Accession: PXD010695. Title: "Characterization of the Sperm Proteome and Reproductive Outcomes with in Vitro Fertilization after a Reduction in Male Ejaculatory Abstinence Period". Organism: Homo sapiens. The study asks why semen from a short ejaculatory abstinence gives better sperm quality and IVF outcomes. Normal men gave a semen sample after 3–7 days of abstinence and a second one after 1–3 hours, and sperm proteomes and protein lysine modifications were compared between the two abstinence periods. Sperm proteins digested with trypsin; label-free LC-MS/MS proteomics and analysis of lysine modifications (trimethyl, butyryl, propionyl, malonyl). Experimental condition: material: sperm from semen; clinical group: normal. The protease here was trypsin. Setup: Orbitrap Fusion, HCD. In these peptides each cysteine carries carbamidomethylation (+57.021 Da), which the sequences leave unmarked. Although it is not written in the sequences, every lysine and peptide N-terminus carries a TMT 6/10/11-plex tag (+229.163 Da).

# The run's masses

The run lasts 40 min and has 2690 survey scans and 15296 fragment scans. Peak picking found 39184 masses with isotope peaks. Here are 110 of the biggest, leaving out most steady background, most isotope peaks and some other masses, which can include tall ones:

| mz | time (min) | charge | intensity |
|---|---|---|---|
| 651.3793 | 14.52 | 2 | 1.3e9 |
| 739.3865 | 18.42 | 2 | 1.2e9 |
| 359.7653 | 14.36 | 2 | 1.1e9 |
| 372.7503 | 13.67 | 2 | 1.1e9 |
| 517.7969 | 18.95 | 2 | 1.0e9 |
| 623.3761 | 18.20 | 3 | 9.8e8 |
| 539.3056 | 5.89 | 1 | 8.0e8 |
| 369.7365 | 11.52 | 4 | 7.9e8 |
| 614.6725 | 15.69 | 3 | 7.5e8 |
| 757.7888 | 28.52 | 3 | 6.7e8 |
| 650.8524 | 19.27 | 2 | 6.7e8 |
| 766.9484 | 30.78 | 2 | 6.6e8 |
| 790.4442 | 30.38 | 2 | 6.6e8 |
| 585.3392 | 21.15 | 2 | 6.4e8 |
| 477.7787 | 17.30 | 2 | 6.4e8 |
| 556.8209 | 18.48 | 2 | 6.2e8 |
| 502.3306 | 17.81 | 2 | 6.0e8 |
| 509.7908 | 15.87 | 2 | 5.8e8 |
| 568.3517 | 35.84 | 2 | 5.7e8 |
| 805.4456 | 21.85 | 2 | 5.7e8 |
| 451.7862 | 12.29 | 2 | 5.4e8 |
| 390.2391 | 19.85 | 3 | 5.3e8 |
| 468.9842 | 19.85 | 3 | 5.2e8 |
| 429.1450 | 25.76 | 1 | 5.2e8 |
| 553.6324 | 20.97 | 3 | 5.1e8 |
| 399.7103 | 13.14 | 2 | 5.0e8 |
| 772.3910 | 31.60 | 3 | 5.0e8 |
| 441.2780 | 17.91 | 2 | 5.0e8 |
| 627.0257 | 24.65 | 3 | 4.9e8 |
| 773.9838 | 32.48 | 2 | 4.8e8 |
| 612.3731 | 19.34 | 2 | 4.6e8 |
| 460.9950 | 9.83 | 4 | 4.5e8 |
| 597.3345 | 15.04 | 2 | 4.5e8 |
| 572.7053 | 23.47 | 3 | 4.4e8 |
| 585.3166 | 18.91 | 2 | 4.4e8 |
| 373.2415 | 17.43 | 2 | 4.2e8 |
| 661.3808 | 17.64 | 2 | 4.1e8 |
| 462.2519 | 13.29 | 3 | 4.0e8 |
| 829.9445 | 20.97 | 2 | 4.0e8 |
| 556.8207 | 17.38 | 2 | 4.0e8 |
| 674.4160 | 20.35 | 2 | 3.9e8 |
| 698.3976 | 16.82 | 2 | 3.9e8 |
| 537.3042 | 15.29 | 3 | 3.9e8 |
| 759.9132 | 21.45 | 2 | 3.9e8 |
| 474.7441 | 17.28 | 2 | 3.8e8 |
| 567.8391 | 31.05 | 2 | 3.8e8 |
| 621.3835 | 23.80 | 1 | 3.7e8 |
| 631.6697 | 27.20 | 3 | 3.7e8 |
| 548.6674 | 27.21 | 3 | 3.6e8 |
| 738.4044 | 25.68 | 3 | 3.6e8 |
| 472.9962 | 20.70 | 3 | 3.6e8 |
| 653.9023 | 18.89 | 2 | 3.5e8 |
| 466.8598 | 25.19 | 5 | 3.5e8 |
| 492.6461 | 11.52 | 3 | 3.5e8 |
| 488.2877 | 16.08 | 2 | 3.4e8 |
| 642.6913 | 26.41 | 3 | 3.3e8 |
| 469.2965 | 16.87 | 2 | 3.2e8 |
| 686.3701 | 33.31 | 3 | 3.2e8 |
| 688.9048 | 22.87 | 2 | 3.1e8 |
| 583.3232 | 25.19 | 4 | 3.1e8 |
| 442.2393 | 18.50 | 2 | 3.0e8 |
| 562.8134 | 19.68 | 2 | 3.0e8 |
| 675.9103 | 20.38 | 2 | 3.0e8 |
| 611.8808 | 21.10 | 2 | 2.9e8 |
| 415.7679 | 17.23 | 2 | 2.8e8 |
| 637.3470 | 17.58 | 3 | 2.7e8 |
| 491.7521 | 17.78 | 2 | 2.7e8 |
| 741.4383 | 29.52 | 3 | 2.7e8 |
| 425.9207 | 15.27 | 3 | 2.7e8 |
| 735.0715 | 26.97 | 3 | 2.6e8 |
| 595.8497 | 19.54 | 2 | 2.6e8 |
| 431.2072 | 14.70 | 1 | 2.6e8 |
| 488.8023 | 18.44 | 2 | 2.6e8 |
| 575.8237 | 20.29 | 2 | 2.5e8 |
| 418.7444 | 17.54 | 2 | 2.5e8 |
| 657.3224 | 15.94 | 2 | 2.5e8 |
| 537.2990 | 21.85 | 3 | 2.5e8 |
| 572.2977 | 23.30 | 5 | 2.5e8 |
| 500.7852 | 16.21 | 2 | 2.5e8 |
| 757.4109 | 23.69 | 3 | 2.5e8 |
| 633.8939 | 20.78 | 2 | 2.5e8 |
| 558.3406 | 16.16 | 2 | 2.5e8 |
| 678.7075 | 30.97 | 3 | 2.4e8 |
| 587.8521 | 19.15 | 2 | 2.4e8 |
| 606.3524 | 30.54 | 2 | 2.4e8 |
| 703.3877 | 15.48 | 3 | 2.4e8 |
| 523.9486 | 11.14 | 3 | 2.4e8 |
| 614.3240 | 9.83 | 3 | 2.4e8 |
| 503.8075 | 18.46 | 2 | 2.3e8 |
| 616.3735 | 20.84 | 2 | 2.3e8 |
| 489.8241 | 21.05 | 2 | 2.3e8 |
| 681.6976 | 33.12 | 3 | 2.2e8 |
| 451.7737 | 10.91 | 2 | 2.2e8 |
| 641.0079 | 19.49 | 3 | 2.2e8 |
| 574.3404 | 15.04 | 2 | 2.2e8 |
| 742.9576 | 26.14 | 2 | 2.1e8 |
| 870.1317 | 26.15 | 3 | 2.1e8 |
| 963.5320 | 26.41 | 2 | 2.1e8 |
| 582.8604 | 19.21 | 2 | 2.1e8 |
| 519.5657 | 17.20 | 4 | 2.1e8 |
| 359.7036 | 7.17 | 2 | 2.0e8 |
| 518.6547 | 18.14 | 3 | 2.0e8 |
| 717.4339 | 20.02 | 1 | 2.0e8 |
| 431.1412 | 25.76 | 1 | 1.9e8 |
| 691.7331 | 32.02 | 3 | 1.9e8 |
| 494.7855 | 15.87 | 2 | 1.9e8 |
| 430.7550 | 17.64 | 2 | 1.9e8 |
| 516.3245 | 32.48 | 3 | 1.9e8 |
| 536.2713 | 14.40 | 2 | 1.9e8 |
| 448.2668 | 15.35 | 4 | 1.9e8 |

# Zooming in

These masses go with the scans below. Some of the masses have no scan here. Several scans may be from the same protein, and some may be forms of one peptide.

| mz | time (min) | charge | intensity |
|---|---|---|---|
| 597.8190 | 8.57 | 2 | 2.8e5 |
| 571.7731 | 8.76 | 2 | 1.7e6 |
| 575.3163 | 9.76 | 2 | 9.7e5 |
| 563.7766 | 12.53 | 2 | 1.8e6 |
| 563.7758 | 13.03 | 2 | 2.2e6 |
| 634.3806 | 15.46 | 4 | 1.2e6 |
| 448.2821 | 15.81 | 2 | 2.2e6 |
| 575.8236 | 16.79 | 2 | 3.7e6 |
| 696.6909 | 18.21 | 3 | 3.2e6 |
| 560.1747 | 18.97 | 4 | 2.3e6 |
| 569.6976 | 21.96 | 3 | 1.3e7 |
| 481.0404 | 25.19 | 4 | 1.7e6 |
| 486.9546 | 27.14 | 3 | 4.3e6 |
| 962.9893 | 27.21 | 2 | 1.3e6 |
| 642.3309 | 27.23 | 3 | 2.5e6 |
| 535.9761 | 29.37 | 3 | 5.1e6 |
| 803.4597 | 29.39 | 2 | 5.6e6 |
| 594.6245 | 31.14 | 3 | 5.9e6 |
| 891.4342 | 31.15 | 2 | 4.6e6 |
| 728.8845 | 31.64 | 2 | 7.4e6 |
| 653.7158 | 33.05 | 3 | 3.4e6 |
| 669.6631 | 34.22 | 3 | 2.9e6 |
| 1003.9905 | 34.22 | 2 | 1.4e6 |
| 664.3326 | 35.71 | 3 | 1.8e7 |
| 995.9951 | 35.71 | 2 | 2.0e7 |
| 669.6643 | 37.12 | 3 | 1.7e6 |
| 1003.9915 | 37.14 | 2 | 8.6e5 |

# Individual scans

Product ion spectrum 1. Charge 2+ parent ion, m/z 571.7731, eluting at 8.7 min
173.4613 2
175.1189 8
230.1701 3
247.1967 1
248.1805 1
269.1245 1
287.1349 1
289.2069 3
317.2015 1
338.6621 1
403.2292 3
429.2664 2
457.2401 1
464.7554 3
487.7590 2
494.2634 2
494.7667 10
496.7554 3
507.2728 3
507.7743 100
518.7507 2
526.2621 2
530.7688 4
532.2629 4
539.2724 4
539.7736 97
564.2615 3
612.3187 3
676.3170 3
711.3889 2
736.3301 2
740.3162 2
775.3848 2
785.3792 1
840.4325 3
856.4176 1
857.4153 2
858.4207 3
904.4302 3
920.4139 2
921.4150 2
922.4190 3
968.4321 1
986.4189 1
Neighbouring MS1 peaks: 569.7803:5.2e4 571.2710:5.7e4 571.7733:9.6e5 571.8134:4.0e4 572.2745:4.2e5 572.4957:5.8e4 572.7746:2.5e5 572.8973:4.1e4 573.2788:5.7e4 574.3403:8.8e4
Interpretation: SM[+15.9949]M[+15.9949]EVER
Chance of being right: 90%
Fragment matches: y1+ +R (175.1189), y3+ +VE (403.2292), b1+ +S (317.2015), b4+ +M[+15.9949]M[+15.9949]E (740.3162), b6+ +VE (968.4321), y2-NH3+ (287.1349), b4-CH4SO+ (676.3170), b5-CH4SO+ (775.3848), b6-CH4SO+ (904.4302), a1+ (289.2069), precursor-CH4SO++ (539.7736), tag ion (230.1701)

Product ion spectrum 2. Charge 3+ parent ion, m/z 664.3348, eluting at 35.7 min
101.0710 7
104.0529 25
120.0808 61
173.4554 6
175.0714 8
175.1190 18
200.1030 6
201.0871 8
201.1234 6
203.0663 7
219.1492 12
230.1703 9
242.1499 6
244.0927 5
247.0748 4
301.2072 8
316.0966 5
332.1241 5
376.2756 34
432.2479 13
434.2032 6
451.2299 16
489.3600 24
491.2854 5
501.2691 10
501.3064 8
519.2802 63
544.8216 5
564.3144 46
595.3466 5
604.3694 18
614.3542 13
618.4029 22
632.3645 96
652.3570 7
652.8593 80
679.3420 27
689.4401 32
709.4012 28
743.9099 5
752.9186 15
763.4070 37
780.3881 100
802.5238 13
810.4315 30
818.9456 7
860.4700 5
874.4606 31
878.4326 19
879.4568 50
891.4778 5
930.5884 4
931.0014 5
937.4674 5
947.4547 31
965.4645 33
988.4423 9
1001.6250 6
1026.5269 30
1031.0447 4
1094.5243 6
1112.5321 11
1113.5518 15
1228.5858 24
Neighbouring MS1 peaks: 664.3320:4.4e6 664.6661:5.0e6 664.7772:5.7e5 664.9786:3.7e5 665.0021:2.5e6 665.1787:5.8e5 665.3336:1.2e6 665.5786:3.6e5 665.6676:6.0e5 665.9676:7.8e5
Interpretation: AMSIMN[+0.9840]SFVTDIFER
Chance of being right: 99%
Fragment matches: y1+ +R (175.1190), y3+ +FE (451.2299), y4+ +I (564.3144), y5+ +D (679.3420), y6+ +T (780.3881), y7+ +V (879.4568), y8+ +F (1026.5269), y9+ +S (1113.5518), y10+ +N[+0.9840] (1228.5858), b1+ +A (301.2072), b2+ +M (432.2479), b3+ +S (519.2802), b4+ +I (632.3645), b5+ +M (763.4070), b6+ +N[+0.9840] (878.4326), b7+ +S (965.4645), b8+ +F (1112.5321), y3-NH3+ (434.2032), b3-H2O+ (501.2691), b4-H2O+ (614.3542), b7-H2O+ (947.4547), b8-H2O+ (1094.5243), a3+ (491.2854), a4+ (604.3694), a7+ (937.4674), internal N[+0.9840]S-CO (175.0714), internal SI (201.1234), internal N[+0.9840]S (203.0663), internal MN[+0.9840] (247.0748), Imm-M (104.0529), Imm-F (120.0808), tag ion (230.1703)

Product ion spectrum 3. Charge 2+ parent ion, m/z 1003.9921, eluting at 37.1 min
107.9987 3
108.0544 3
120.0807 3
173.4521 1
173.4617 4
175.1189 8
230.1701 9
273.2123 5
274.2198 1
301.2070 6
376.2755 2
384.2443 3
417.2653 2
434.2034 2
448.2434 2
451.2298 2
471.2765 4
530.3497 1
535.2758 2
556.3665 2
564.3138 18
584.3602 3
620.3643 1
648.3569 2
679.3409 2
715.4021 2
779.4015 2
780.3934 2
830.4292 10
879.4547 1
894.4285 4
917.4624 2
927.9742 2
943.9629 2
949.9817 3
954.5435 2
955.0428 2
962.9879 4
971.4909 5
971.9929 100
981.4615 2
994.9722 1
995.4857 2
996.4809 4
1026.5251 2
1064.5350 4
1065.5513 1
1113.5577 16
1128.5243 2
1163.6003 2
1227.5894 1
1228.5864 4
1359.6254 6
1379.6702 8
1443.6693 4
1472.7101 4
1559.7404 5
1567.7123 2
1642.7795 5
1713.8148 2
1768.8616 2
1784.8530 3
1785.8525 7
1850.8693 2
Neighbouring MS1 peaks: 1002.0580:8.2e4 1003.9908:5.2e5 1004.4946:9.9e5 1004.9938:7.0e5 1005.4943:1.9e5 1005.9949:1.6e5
Relative to scan 2, this peptide measures about 15.99 Da heavier. Recurring here: scan 2's y3+, y4+, y5+, y6+, y7+, y8+, y9+ and y10+. Moved by the same mass: scan 2's b2+ to 448.2434, b3+ to 535.2758, b4+ to 648.3569, b5+ to 779.4015, b6+ to 894.4285.
Interpretation: AM[+15.9949]SIMN[+0.9840]SFVTDIFER
Chance of being right: 99%
Fragment matches: y1+ +R (175.1189), y3+ +FE (451.2298), y4+ +I (564.3138), y5+ +D (679.3409), y6+ +T (780.3934), y7+ +V (879.4547), y8+ +F (1026.5251), y9+ +S (1113.5577), y10+ +N[+0.9840] (1228.5864), y11+ +M (1359.6254), y12+ +I (1472.7101), y13+ +S (1559.7404), b1+ +A (301.2070), b2+ +M[+15.9949] (448.2434), b3+ +S (535.2758), b4+ +I (648.3569), b5+ +M (779.4015), b6+ +N[+0.9840] (894.4285), b7+ +S (981.4615), b8+ +F (1128.5243), b9+ +V (1227.5894), b11+ +TD (1443.6693), y3-NH3+ (434.2034), y14-CH4SO+ (1642.7795), b2-CH4SO+ (384.2443), b3-CH4SO+ (471.2765), b4-CH4SO+ (584.3602), b5-CH4SO+ (715.4021), b6-CH4SO+ (830.4292), b7-CH4SO+ (917.4624), b8-CH4SO+ (1064.5350), b9-CH4SO+ (1163.6003), b11-CH4SO+ (1379.6702), b14-CH4SO+ (1768.8616), a1+ (273.2123), a4+ (620.3643), precursor-CH4SO++ (971.9929), precursor-NH3++ (995.4857), Imm-F (120.0807), tag ion (230.1701)

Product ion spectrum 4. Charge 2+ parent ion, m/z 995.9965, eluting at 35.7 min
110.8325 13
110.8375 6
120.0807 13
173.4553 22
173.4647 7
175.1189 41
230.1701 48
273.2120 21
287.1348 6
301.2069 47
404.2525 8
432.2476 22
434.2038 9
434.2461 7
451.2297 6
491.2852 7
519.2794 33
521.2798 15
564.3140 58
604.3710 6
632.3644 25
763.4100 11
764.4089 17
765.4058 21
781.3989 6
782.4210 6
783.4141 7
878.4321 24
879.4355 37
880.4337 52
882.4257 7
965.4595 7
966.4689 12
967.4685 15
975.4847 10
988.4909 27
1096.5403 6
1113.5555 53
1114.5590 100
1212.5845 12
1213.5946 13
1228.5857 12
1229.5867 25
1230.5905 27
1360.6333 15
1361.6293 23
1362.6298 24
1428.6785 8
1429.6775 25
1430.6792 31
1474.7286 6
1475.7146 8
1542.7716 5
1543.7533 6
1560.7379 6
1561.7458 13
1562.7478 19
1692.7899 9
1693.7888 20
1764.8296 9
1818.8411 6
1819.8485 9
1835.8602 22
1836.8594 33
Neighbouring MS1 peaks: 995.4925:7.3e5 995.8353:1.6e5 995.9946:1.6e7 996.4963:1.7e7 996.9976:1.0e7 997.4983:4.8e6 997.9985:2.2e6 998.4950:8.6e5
Same neutral mass as scan 2, in a different charge state and at about the same time. Recurring here: scan 2's b5+, b6+, b7+, y1+, y3+, y4+, y9+ and y10+.
Interpretation: AMSIMN[+0.9840]SFVTDIFER
Chance of being right: 99%
Fragment matches: y1+ +R (175.1189), y3+ +FE (451.2297), y4+ +I (564.3140), y9+ (1113.5555), y10+ +N[+0.9840] (1228.5857), b1+ +A (301.2069), b2+ +M (432.2476), b3+ +S (519.2794), b4+ +I (632.3644), b5+ +M (763.4100), b6+ +N[+0.9840] (878.4321), b7+ +S (965.4595), y2-NH3+ (287.1348), y3-NH3+ (434.2038), y9-NH3+ (1096.5403), a1+ (273.2120), a2+ (404.2525), a3+ (491.2852), a4+ (604.3710), Imm-F (120.0807), tag ion (230.1701)

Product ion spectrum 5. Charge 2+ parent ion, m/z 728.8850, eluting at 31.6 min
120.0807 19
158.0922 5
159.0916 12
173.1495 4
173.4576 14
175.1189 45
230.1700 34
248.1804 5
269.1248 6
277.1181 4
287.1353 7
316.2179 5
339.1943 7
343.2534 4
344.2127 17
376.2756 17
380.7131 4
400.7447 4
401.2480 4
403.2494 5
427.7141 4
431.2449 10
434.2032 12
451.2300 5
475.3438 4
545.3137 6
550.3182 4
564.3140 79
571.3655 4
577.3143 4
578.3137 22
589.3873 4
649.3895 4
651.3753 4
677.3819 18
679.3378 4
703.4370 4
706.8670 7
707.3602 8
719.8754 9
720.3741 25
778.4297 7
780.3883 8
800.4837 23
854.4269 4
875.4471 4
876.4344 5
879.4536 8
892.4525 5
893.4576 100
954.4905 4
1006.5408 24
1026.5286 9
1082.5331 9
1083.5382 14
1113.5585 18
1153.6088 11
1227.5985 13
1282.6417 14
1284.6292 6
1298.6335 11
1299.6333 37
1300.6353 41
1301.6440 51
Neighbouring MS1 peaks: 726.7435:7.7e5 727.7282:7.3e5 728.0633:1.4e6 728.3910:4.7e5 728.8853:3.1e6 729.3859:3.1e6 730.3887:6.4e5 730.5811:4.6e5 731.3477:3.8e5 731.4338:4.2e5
Relative to scan 4, the neutral mass is about 534.22 Da lighter. Recurring here: that scan's y1+, y3+, y4+ and y9+. Moved by the same mass: that scan's b6+ to 344.2127 (b1+ here), b7+ to 431.2449 (b2+ here).
Interpretation: NSFVTDIFER
Chance of being right: 99%
Fragment matches: y1+ +R (175.1189), y3+ +FE (451.2300), y4+ +I (564.3140), y5+ +D (679.3378), y6+ +T (780.3883), y7+ +V (879.4536), y8+ +F (1026.5286), y9+ +S (1113.5585), b1+ +N (344.2127), b2+ +S (431.2449), b3+ +F (578.3137), b4+ +V (677.3819), b5+ +T (778.4297), b6+ +D (893.4576), b7+ +I (1006.5408), b8+ +F (1153.6088), b9+ +E (1282.6417), y1-NH3+ (158.0922), y2-NH3+ (287.1353), y3-NH3+ (434.2032), b6-H2O+ (875.4471), b6-NH3+ (876.4344), a1+ (316.2179), a2+ (403.2494), a3+ (550.3182), a4+ (649.3895), precursor-H2O++ (719.8754), precursor-NH3++ (720.3741), internal FE (277.1181), Imm-F (120.0807), tag ion (230.1700)

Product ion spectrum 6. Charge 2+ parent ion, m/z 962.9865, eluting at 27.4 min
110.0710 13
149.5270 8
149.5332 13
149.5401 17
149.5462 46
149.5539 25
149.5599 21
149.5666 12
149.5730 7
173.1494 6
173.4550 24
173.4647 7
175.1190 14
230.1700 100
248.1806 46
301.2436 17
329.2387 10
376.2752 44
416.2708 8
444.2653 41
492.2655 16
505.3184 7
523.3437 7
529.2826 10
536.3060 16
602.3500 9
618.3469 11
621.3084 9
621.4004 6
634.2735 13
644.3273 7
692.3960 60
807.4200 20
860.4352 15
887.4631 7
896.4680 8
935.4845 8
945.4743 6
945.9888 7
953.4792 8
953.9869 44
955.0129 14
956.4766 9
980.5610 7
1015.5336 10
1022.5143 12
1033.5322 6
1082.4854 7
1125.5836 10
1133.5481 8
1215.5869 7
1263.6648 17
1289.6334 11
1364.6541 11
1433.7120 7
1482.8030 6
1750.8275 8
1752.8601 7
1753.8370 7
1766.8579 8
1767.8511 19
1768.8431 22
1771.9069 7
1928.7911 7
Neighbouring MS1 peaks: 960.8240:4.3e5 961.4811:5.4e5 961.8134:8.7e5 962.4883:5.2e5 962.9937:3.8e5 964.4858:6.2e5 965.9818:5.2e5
Interpretation: FDESTTGSNFSFK
Chance of being right: 90%
Fragment matches: y1+ +K (376.2752), y2+ +F (523.3437), y7+ (1015.5336), y11+ (1433.7120), b2+ +FD (492.2655), b3+ +E (621.3084), y10-NH3++ (644.3273), precursor-H2O++ (953.9869), tag ion (230.1700)

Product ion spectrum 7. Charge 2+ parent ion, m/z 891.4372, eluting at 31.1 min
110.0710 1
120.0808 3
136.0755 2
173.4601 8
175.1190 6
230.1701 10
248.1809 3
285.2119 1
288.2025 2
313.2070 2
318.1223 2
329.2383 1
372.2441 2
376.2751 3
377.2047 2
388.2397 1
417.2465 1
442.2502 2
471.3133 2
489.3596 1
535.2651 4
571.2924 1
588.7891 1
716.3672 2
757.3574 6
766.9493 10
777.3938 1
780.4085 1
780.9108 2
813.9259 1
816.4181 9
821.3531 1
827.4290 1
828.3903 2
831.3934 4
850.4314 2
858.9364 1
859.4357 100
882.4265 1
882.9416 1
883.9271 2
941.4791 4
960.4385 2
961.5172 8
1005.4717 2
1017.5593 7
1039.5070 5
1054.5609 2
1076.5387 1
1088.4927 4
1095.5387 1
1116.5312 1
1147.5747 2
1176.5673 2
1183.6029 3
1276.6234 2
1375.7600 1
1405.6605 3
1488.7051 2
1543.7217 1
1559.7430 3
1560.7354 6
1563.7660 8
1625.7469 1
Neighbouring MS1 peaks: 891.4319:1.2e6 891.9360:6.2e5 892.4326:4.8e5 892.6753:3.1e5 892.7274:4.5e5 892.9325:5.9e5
Interpretation: M[+15.9949]EEADALIESLCR
Chance of being right: 90%
Fragment matches: y1+ +R (175.1190), y4+ +SLC (535.2651), y6+ +IE (777.3938), y8+ +AL (961.5172), y9+ +D (1076.5387), y10+ +A (1147.5747), y11+ +E (1276.6234), y12+ +E (1405.6605), b1+ +M[+15.9949] (377.2047), b5+ (821.3531), b7+ +AL (1005.4717), y2-NH3+ (318.1223), b2-CH4SO+ (442.2502), b3-CH4SO+ (571.2924), b5-CH4SO+ (757.3574), b6-CH4SO+ (828.3903), b7-CH4SO+ (941.4791), b8-CH4SO+ (1054.5609), b9-CH4SO+ (1183.6029), precursor-CH4SO++ (859.4357), precursor-H2O++ (882.4265), tag ion (230.1701)

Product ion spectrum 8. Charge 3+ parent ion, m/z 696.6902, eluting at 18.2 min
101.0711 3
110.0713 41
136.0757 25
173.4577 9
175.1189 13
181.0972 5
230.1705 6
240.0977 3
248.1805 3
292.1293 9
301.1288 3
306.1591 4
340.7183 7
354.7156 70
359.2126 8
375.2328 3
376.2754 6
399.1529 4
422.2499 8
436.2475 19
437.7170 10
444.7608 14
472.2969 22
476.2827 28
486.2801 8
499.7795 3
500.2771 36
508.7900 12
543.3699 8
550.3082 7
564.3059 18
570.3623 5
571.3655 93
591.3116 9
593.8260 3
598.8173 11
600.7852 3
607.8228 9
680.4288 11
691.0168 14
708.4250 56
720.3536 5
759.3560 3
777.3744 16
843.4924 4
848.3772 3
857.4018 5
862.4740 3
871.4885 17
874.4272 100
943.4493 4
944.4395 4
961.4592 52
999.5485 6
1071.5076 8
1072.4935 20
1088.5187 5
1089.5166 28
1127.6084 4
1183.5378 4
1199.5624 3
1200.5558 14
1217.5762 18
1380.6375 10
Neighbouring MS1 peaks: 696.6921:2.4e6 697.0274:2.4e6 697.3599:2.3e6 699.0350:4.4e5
Interpretation: ELVHYQQSPGEDTSLR
Chance of being right: 99%
Fragment matches: y1+ +R (175.1189), y3+ +SL (375.2328), y4+ +T (476.2827), y5+ +D (591.3116), y6+ +E (720.3536), y7+ +G (777.3744), y8+ +P (874.4272), y8++ (437.7170), y9+ +S (961.4592), y10+ +Q (1089.5166), y11+ +Q (1217.5762), y12+ +Y (1380.6375), y13++ +H (759.3560), b1+ +E (359.2126), b2+ +L (472.2969), b3+ +V (571.3655), b4+ +H (708.4250), b4++ (354.7156), b5+ +Y (871.4885), b5++ (436.2475), b6+ +Q (999.5485), b6++ (500.2771), b7+ +Q (1127.6084), b7++ (564.3059), b8++ +S (607.8228), y9-H2O+ (943.4493), y9-NH3+ (944.4395), y10-H2O+ (1071.5076), y10-NH3+ (1072.4935), y11-H2O+ (1199.5624), y11-NH3+ (1200.5558), b8-H2O++ (598.8173), a3+ (543.3699), a4+ (680.4288), a5+ (843.4924), precursor-NH3+++ (691.0168), internal YQ (292.1293), internal HY (301.1288), internal PGED (399.1529), Imm-Q (101.0711), Imm-H (110.0713), Imm-Y (136.0757), tag ion (230.1705)

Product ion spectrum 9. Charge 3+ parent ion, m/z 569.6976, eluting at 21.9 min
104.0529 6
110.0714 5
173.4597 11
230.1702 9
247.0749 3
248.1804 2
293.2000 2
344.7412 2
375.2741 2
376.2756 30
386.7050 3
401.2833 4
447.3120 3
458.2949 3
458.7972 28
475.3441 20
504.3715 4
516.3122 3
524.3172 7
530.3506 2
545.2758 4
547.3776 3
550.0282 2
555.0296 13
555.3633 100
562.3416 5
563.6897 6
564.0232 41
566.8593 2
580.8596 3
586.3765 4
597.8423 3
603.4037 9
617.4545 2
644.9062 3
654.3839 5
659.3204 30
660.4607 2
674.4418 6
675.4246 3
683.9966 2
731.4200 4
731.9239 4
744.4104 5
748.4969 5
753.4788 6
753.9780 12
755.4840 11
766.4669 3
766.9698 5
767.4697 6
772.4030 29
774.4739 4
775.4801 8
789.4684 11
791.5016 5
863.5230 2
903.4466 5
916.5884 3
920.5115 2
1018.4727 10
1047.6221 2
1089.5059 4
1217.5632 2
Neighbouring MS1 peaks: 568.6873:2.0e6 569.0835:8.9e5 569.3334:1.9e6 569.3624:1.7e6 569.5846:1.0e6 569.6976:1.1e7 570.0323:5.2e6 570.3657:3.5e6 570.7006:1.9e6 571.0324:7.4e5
Interpretation: no peptide assigned

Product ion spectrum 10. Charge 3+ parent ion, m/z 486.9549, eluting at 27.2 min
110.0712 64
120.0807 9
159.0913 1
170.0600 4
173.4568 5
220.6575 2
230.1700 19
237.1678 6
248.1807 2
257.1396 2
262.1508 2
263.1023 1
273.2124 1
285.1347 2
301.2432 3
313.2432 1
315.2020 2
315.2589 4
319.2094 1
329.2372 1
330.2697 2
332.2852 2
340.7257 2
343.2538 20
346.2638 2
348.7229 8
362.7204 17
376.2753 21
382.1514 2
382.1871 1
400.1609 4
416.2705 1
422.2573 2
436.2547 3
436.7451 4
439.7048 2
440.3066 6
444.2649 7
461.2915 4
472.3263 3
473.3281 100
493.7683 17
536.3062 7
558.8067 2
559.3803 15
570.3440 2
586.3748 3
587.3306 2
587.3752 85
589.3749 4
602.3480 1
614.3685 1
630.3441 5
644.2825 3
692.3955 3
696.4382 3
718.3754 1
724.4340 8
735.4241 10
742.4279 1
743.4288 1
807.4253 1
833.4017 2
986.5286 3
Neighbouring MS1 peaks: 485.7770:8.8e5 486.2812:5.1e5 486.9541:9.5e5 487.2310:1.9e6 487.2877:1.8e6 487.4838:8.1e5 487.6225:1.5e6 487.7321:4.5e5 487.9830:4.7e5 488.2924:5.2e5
Interpretation: LPFHFDPK
Chance of being right: 99%
Fragment matches: y1+ +K (376.2753), y2+ +P (473.3281), y2++ (237.1678), y4+ +FD (735.4241), y5++ +H (436.7451), y7++ +PF (558.8067), b1+ +L (343.2538), b2+ +P (440.3066), b3+ +F (587.3752), b4+ +H (724.4340), b4++ (362.7204), b5++ +F (436.2547), b6+ +D (986.5286), b6++ (493.7683), y3-H2O+ (570.3440), a1+ (315.2589), a3+ (559.3803), a4+ (696.4382), internal FH-CO (257.1396), internal FD (263.1023), internal FH (285.1347), internal PFH (382.1871), internal HFD (400.1609), internal PFHFD (644.2825), Imm-H (110.0712), Imm-F (120.0807), tag ion (230.1700)

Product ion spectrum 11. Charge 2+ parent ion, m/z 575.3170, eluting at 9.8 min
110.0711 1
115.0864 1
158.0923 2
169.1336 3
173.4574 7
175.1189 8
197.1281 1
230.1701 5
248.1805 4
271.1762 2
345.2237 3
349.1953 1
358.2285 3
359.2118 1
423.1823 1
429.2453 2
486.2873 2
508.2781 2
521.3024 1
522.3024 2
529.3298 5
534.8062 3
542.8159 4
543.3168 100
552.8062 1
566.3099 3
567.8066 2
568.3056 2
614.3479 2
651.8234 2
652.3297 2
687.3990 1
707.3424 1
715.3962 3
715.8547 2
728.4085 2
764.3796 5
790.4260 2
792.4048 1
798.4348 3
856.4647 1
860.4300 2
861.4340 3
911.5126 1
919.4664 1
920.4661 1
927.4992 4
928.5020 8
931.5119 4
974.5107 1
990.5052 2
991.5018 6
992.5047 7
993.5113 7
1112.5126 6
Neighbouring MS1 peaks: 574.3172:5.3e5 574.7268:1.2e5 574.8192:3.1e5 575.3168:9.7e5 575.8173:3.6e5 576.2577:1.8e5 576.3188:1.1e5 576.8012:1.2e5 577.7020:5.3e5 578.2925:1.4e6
Interpretation: QQQTM[+15.9949]LR
Chance of being right: 90%
Fragment matches: y1+ +R (175.1189), y6+ (792.4048), b1+ +Q (358.2285), b2+ +Q (486.2873), b3+ +Q (614.3479), b4+ +T (715.3962), y1-NH3+ (158.0923), y2-NH3+ (271.1762), y6-CH4SO+ (728.4085), b5-CH4SO+ (798.4348), b6-CH4SO+ (911.5126), a4+ (687.3990), precursor-CH4SO++ (543.3168), precursor-H2O++ (566.3099), tag ion (230.1701)

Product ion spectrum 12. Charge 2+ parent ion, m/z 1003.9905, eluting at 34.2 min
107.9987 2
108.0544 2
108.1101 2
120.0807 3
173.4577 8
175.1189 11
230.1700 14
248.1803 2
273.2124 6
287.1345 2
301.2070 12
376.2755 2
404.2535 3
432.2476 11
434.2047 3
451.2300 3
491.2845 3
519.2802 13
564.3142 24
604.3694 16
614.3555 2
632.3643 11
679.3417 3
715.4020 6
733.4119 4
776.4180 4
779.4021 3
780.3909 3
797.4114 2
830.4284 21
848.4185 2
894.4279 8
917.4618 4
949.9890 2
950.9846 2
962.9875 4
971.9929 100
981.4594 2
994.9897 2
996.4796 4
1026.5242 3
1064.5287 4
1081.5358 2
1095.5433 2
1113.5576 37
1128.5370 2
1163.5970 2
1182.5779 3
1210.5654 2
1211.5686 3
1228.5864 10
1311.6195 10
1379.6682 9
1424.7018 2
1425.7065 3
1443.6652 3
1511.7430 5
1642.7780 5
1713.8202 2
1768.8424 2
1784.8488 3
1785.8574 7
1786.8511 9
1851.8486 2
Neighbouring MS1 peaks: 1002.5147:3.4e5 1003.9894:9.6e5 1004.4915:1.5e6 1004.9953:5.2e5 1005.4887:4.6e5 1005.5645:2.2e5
The same precursor as scan 3, but 3 min earlier. A modification may sit on another residue here, which would move the fragments between the two sites. Recurring here: that scan's y1+, y3+, y4+, y5+, y6+, y8+, y9+ and y10+.
Interpretation: AMSIM[+15.9949]N[+0.9840]SFVTDIFER
Chance of being right: 99%
Fragment matches: y1+ +R (175.1189), y3+ +FE (451.2300), y4+ +I (564.3142), y5+ +D (679.3417), y6+ +T (780.3909), y8+ +FV (1026.5242), y9+ +S (1113.5576), y10+ +N[+0.9840] (1228.5864), b1+ +A (301.2070), b2+ +M (432.2476), b3+ +S (519.2802), b4+ +I (632.3643), b5+ +M[+15.9949] (779.4021), b6+ +N[+0.9840] (894.4279), b7+ +S (981.4594), b8+ +F (1128.5370), b11+ +VTD (1443.6652), y2-NH3+ (287.1345), y3-NH3+ (434.2047), y9-H2O+ (1095.5433), y10-NH3+ (1211.5686), y12-CH4SO+ (1424.7018), y13-CH4SO+ (1511.7430), y14-CH4SO+ (1642.7780), b4-H2O+ (614.3555), b5-CH4SO+ (715.4020), b6-CH4SO+ (830.4284), b7-CH4SO+ (917.4618), b8-CH4SO+ (1064.5287), b9-CH4SO+ (1163.5970), b9-NH3+ (1210.5654), b10-NH3+ (1311.6195), b11-CH4SO+ (1379.6682), a1+ (273.2124), a2+ (404.2535), a3+ (491.2845), a4+ (604.3694), precursor-CH4SO++ (971.9929), precursor-H2O++ (994.9897), Imm-F (120.0807), tag ion (230.1700), y12-CH4SO+ M+1 (1425.7065)

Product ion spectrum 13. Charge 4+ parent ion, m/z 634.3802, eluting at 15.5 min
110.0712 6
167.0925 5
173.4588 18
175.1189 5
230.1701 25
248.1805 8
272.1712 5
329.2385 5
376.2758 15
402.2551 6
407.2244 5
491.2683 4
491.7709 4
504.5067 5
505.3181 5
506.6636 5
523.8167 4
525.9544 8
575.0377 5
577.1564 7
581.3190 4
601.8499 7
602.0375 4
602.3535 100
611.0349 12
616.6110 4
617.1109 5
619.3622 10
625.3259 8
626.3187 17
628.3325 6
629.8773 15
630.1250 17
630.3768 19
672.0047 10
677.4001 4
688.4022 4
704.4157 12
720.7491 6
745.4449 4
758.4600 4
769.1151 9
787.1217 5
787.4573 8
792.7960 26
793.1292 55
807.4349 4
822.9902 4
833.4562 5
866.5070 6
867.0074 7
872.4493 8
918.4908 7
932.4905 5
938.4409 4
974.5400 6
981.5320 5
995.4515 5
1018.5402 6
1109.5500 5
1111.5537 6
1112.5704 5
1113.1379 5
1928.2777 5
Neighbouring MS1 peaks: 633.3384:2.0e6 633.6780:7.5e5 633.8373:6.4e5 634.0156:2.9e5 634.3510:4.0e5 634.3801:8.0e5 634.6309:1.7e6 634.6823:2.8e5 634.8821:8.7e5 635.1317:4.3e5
Interpretation: KSESGVLKGQEAQEK
Chance of being right: 99%
Fragment matches: y1+ +K (376.2758), y2+ +E (505.3181), y4+ +AQ (704.4157), y5+ +E (833.4562), y7+ +GQ (1018.5402), y8++ +K (688.4022), y11++ +GVL (822.9902), y12++ +S (866.5070), y14++ +SE (974.5400), b3++ +KSE (402.2551), b6++ +SGV (523.8167), b11+++ (611.0349), b13+++ +AQ (677.4001), precursor-H2O++++ (629.8773), precursor-NH3++++ (630.1250), tag ion (230.1701), precursor-NH3++++ M+1 (630.3768), y12++ M+1 (867.0074)

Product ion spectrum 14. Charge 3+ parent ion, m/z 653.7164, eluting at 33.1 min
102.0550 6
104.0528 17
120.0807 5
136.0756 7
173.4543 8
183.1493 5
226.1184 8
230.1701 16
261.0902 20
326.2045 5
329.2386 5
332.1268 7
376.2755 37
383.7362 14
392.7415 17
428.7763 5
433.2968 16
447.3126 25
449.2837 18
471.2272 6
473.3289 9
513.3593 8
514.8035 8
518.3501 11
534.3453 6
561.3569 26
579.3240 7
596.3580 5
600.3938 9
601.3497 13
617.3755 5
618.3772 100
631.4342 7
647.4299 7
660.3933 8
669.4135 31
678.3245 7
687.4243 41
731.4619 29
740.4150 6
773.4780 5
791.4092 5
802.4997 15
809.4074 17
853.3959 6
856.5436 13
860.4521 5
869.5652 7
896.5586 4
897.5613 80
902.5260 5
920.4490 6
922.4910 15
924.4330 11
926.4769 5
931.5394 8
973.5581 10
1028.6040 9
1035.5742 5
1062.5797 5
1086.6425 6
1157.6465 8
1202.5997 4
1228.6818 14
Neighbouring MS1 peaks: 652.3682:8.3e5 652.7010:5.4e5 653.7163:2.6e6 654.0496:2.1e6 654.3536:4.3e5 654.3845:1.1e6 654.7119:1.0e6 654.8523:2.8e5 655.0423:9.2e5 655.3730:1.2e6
Interpretation: VLASSPIMEAIGNAK
Chance of being right: 99%
Fragment matches: y1+ +K (376.2755), y2+ +A (447.3126), y3+ +N (561.3569), y4+ +G (618.3772), y5+ +I (731.4619), y6+ +A (802.4997), y7+ +E (931.5394), y8+ +M (1062.5797), b1+ +V (329.2386), b3+ +LA (513.3593), b4+ +S (600.3938), b5+ +S (687.4243), b7+ +PI (897.5613), b8+ +M (1028.6040), b9+ +E (1157.6465), b10+ +A (1228.6818), y4-NH3+ (601.3497), b5-H2O+ (669.4135), a7+ (869.5652), internal ME (261.0902), internal MEA (332.1268), internal PIME (471.2272), Imm-E (102.0550), Imm-M (104.0528), tag ion (230.1701)
Likely also present: IGNTGGMLDNILASK/3 at m/z 654.71, with y3+ (534.3453), y4+ (647.4299), b7+ (860.4521), b10+ (1202.5997)

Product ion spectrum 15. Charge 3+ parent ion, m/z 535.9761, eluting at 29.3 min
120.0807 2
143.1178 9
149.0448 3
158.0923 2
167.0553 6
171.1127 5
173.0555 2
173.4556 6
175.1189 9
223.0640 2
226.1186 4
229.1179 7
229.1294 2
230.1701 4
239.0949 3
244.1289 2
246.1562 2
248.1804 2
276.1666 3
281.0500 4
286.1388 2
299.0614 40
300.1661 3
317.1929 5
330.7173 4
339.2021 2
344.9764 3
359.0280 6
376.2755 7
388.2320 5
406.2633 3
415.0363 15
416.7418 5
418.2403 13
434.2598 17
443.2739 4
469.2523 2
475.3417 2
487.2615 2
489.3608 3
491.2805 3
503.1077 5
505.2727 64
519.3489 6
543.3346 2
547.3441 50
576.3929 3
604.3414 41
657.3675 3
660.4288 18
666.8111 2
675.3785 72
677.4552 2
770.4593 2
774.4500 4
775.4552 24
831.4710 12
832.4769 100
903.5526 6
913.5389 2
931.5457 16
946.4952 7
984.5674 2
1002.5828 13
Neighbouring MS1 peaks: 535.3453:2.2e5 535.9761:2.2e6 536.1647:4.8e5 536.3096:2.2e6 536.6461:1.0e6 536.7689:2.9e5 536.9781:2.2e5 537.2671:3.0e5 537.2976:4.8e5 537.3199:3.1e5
Interpretation: GFILDGVAVSTAAR
Chance of being right: 99%
Fragment matches: y1+ +R (175.1189), y2+ +A (246.1562), y3+ +A (317.1929), y4+ +T (418.2403), y5+ +S (505.2727), y6+ +V (604.3414), y7+ +A (675.3785), y8+ +V (774.4500), y9+ +G (831.4710), y10+ +D (946.4952), b2+ +GF (434.2598), b3+ +I (547.3441), b4+ +L (660.4288), b5+ +D (775.4552), b6+ +G (832.4769), b7+ +V (931.5457), b8+ +A (1002.5828), y1-NH3+ (158.0923), y2-NH3+ (229.1294), y3-NH3+ (300.1661), y5-H2O+ (487.2615), y7-H2O+ (657.3675), b7-H2O+ (913.5389), b8-H2O+ (984.5674), a2+ (406.2633), a3+ (519.3489), a7+ (903.5526), internal VA-CO (143.1178), internal VA (171.1127), internal DG (173.0555), internal TAA-H2O (226.1186), internal LD (229.1179), internal TAA (244.1289), internal LDG (286.1388), Imm-F (120.0807), tag ion (230.1701)

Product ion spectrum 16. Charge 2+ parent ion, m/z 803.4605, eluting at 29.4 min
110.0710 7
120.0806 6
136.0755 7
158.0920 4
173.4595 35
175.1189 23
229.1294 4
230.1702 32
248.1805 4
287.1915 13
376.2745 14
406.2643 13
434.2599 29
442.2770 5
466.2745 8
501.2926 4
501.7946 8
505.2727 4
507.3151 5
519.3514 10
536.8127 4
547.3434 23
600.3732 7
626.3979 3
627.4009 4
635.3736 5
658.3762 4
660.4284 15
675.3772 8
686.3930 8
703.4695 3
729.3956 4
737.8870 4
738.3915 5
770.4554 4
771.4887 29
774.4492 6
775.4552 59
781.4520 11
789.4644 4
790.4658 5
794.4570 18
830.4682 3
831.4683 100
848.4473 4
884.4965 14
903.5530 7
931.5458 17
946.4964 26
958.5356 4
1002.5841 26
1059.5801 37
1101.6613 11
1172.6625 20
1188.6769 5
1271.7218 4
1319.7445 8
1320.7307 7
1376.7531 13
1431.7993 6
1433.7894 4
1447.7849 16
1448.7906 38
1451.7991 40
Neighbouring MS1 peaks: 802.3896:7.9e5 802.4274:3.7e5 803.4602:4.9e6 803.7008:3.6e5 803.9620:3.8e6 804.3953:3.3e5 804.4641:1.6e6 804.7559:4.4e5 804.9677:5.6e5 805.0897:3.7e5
Same neutral mass as scan 15, at another charge and at about the same time. Shared peaks include scan 15's b7+, b8+, y1+, y5+, y7+, y8+, y9+ and y10+.
Interpretation: GFILDGVAVSTAAR
Chance of being right: 99%
Fragment matches: y1+ +R (175.1189), y5+ (505.2727), y7+ +AV (675.3772), y8+ +V (774.4492), y9+ +G (831.4683), y10+ +D (946.4964), y11+ +L (1059.5801), y12+ +I (1172.6625), b1+ +G (287.1915), b2+ +F (434.2599), b3+ +I (547.3434), b4+ +L (660.4284), b5+ +D (775.4552), b7+ +GV (931.5458), b8+ +A (1002.5841), b10+ +VS (1188.6769), b13+ +TAA (1431.7993), y1-NH3+ (158.0920), y2-NH3+ (229.1294), b11-H2O+ (1271.7218), a2+ (406.2643), a3+ (519.3514), a7+ (903.5530), precursor-H2O++ (794.4570), Imm-F (120.0806), tag ion (230.1702)

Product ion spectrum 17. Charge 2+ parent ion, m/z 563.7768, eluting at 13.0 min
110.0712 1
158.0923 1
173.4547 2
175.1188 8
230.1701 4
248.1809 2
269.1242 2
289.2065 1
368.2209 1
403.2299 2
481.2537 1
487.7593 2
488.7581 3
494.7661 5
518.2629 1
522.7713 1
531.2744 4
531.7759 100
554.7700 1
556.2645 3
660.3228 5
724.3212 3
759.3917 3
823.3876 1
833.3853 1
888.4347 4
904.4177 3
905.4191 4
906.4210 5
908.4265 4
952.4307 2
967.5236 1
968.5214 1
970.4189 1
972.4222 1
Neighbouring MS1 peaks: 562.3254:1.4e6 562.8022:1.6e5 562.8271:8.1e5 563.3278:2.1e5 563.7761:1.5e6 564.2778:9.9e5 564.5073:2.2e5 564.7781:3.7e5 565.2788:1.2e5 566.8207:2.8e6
Interpretation: SM[+15.9949]MEVER
Chance of being right: 50%
Not ruled out: SMM[+15.9949]EVER [40%]
Fragment matches under the best match: y1+ +R (175.1188), y3+ +VE (403.2299), b4+ (724.3212), b5+ +V (823.3876), b6+ +E (952.4307), y1-NH3+ (158.0923), b4-CH4SO+ (660.3228), b5-CH4SO+ (759.3917), b6-CH4SO+ (888.4347), a1+ (289.2065), precursor-CH4SO++ (531.7759), precursor-H2O++ (554.7700), tag ion (230.1701)

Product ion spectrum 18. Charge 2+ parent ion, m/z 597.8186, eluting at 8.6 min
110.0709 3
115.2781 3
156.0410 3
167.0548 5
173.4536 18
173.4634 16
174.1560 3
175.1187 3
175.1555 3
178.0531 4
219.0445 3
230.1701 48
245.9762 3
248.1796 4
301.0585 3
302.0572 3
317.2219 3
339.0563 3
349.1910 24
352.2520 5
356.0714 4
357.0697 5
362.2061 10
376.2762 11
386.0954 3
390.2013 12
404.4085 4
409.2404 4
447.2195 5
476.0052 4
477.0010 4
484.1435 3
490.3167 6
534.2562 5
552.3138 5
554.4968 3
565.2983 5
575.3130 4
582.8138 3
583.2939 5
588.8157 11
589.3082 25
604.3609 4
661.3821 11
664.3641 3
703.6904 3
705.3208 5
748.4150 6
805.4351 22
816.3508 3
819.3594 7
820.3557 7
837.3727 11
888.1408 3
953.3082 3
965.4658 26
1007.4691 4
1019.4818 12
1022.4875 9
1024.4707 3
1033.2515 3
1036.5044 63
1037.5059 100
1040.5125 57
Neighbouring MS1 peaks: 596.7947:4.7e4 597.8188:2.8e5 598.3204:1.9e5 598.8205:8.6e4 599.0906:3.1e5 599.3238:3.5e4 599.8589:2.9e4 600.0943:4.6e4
Interpretation: CGSGNNK
Chance of being right: 99%
Fragment matches: y1+ +K (376.2762), y2+ +N (490.3167), y3+ +N (604.3609), y4+ +G (661.3821), y5+ +S (748.4150), y6+ +G (805.4351), b1+ +C (390.2013), b2+ +G (447.2195), b3+ +S (534.2562), b5+ +GN (705.3208), b6+ +N (819.3594), a1+ (362.2061), precursor-H2O++ (588.8157), precursor-NH3++ (589.3082), tag ion (230.1701), b6+ M+1 (820.3557)

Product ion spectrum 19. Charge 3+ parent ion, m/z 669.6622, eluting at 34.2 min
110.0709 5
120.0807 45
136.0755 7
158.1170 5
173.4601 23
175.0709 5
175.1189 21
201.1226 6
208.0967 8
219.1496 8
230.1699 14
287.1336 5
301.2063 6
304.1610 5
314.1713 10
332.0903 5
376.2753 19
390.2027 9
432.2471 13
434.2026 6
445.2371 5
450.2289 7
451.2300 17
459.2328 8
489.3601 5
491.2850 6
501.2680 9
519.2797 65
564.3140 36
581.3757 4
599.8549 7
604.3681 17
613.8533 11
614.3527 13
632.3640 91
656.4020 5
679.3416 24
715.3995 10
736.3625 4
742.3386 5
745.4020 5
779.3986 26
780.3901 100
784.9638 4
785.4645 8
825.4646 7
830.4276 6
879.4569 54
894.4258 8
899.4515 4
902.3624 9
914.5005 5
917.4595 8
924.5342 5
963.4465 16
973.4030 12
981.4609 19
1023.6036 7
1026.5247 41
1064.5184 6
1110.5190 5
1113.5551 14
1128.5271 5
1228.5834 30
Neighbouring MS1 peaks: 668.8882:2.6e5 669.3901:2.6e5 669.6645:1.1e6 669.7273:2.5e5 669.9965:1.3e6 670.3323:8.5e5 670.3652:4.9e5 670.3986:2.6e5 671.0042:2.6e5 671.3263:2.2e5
The same neutral mass as scan 12, at another charge and at about the same time. Shared peaks include scan 12's y1+, y3+, y4+, y5+, y6+, y8+, y9+ and y10+.
Interpretation: AMSIM[+15.9949]N[+0.9840]SFVTDIFER
Chance of being right: 99%
Fragment matches: y1+ +R (175.1189), y2+ +E (304.1610), y3+ +F (451.2300), y4+ +I (564.3140), y5+ +D (679.3416), y6+ +T (780.3901), y7+ +V (879.4569), y8+ +F (1026.5247), y9+ +S (1113.5551), y10+ +N[+0.9840] (1228.5834), b1+ +A (301.2063), b2+ +M (432.2471), b3+ +S (519.2797), b4+ +I (632.3640), b5+ +M[+15.9949] (779.3986), b6+ +N[+0.9840] (894.4258), b7+ +S (981.4609), b8+ +F (1128.5271), y2-NH3+ (287.1336), y3-NH3+ (434.2026), b3-H2O+ (501.2680), b4-H2O+ (614.3527), b5-CH4SO+ (715.3995), b6-CH4SO+ (830.4276), b7-CH4SO+ (917.4595), b7-H2O+ (963.4465), b8-H2O+ (1110.5190), a3+ (491.2850), a4+ (604.3681), internal SI (201.1226), internal IFE (390.2027), Imm-F (120.0807), tag ion (230.1699)

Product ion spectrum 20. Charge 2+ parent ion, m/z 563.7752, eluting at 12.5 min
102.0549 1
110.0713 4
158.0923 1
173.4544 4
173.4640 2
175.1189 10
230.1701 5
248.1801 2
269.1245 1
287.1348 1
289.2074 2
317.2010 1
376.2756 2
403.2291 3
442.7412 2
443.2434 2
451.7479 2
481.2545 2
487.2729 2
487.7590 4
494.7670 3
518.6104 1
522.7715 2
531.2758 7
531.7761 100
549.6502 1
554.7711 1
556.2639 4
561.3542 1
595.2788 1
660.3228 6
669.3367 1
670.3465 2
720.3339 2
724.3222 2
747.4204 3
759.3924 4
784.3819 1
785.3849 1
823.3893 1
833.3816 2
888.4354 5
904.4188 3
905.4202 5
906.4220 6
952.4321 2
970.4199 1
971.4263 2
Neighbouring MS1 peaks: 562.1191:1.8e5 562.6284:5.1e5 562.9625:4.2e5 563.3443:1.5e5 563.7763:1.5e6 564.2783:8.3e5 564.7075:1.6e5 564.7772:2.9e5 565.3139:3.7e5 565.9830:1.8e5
Interpretation: SMM[+15.9949]EVER
Chance of being right: 45%
Not ruled out: SM[+15.9949]MEVER [45%]
Fragment matches under the best match: y1+ +R (175.1189), y3+ +VE (403.2291), b1+ +S (317.2010), b3+ +MM[+15.9949] (595.2788), b4+ +E (724.3222), b5+ +V (823.3893), b6+ +E (952.4321), y1-NH3+ (158.0923), y2-NH3+ (287.1348), b3-CH4SO+ (531.2758), b4-CH4SO+ (660.3228), b5-CH4SO+ (759.3924), b6-CH4SO+ (888.4354), a1+ (289.2074), precursor-CH4SO++ (531.7761), precursor-H2O++ (554.7711), Imm-E (102.0549), tag ion (230.1701)

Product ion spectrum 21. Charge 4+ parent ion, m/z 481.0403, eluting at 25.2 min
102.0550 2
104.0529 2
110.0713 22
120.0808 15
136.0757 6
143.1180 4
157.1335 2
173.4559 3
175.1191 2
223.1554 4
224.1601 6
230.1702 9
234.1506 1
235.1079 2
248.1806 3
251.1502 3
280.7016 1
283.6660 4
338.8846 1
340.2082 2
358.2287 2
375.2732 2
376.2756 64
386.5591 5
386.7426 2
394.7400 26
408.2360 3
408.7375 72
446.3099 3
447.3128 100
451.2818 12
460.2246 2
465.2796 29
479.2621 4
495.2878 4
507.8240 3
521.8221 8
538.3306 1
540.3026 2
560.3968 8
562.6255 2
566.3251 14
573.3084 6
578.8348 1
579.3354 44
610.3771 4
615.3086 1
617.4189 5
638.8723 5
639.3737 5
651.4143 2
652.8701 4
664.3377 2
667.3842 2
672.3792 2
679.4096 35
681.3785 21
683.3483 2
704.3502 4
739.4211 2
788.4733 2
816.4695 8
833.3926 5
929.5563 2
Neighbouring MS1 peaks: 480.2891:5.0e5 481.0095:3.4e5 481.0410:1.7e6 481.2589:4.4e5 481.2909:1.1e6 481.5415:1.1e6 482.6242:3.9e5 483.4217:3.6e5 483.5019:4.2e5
Interpretation: QHAIHIIDFGLAK
Chance of being right: 99%
Fragment matches: y1+ +K (376.2756), y2+ +A (447.3128), y2++ (224.1601), y3+ +L (560.3968), y3++ (280.7016), y4+ +G (617.4189), b1+ +Q (358.2287), b2+ +H (495.2878), b3+ +A (566.3251), b3++ (283.6660), b4+ +I (679.4096), b4++ (340.2082), b5+ +H (816.4695), b5++ (408.7375), b6+ +I (929.5563), b6++ (465.2796), b7++ +I (521.8221), b8++ +D (579.3354), b8+++ (386.5591), b9++ +F (652.8701), b10++ +G (681.3785), b10-H2O++ (672.3792), a3+ (538.3306), a4+ (651.4143), a5+ (788.4733), internal IH-CO (223.1554), internal IH (251.1502), internal HIID (479.2621), Imm-H (110.0713), Imm-F (120.0808), tag ion (230.1702)

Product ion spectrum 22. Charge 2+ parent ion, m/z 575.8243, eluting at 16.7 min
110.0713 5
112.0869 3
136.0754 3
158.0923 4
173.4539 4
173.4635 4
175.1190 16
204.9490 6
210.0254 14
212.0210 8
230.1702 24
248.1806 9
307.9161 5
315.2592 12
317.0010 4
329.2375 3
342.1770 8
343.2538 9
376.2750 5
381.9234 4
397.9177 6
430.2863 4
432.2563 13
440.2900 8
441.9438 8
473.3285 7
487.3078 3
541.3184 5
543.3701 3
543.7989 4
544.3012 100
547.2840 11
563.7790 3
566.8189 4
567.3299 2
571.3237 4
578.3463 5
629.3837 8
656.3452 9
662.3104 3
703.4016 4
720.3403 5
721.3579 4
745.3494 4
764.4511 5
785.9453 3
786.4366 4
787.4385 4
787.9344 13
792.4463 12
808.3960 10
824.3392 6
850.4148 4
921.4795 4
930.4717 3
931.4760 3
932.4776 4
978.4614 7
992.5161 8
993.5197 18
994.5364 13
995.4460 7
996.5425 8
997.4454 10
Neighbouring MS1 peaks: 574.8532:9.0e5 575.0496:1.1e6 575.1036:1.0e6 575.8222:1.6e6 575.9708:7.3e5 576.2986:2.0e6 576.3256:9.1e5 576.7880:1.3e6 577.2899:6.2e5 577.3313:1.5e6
Interpretation: ISAAGYPSR
Chance of being right: 99%
Fragment matches: y1+ +R (175.1190), y7+ (721.3579), y8+ +S (808.3960), b1+ +I (343.2538), b2+ +S (430.2863), b5+ +AAG (629.3837), b6+ +Y (792.4463), y1-NH3+ (158.0923), y3-NH3+ (342.1770), a1+ (315.2592), a3+ (473.3285), a6+ (764.4511), precursor-H2O++ (566.8189), Imm-R-NH3 (112.0869), Imm-Y (136.0754), tag ion (230.1702)
Likely also present: VTLCCDR/2 at m/z 576.79, with b3+ (543.3701), b4+ (703.4016), y6+ (824.3392), b6+ (978.4614)

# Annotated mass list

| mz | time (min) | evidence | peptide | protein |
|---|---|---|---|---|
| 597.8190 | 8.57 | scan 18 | CGSGNNK | PSMD1 |
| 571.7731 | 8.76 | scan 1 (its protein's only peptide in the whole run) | SM[+15.9949]M[+15.9949]EVER | SPATC1 (rests on one peptide) |
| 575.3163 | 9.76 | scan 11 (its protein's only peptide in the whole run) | QQQTM[+15.9949]LR | PACS1 (rests on one peptide) |
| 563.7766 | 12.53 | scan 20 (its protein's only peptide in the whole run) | SMM[+15.9949]EVER (site uncertain) | SPATC1 (rests on one peptide) |
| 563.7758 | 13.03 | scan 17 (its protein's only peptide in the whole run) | SM[+15.9949]MEVER (site uncertain) | SPATC1 (rests on one peptide) |
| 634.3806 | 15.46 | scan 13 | KSESGVLKGQEAQEK | TSBP1 (or a close relative) |
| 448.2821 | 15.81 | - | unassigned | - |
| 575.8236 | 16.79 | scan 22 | ISAAGYPSR | MYO5B |
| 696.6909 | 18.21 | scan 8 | ELVHYQQSPGEDTSLR | MYO5B |
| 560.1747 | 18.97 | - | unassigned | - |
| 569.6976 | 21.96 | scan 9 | unassigned | - |
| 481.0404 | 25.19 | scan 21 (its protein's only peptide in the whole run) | QHAIHIIDFGLAK | CSNK1G2 (rests on one peptide) |
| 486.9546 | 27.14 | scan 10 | LPFHFDPK | MYO5B |
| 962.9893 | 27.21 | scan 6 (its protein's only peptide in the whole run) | FDESTTGSNFSFK | RGPD3 (or a close relative) (rests on one peptide) |
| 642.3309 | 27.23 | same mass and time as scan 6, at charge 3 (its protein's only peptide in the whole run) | FDESTTGSNFSFK | RGPD3 (or a close relative) (rests on one peptide) |
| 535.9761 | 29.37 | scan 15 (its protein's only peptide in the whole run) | GFILDGVAVSTAAR | SPMAP1 (rests on one peptide) |
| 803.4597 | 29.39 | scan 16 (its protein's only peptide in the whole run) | GFILDGVAVSTAAR | SPMAP1 (rests on one peptide) |
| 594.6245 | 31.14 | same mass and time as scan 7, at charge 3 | M[+15.9949]EEADALIESLCR | PSMD1 |
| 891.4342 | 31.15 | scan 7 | M[+15.9949]EEADALIESLCR | PSMD1 |
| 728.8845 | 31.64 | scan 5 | NSFVTDIFER | H2BC1 |
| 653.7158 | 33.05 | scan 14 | VLASSPIMEAIGNAK | MYO5B |
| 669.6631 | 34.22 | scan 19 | AMSIM[+15.9949]N[+0.9840]SFVTDIFER | H2BC1 |
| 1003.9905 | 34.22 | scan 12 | AMSIM[+15.9949]N[+0.9840]SFVTDIFER | H2BC1 |
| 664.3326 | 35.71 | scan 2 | AMSIMN[+0.9840]SFVTDIFER | H2BC1 |
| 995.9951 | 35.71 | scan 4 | AMSIMN[+0.9840]SFVTDIFER | H2BC1 |
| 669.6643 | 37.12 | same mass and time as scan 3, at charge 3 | AM[+15.9949]SIMN[+0.9840]SFVTDIFER | H2BC1 |
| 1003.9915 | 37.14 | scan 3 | AM[+15.9949]SIMN[+0.9840]SFVTDIFER | H2BC1 |

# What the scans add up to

- Scans 2, 3, 4, 5, 12 and 19: 2 peptides of Histone H2B type 1-A (H2BC1, Q96A08). These scans cover residues 60-74 of its 127 residues.
- Scans 7 and 18: 2 peptides of 26S proteasome non-ATPase regulatory subunit 1 (PSMD1, Q99460). These scans cover residues 560-572 and 591-597 of its 953 residues.
- Scans 8, 10, 14 and 22: 4 peptides of Unconventional myosin-Vb (MYO5B, Q9ULV0). These scans cover residues 196-210, 665-672, 689-697 and 965-980 of its 1848 residues.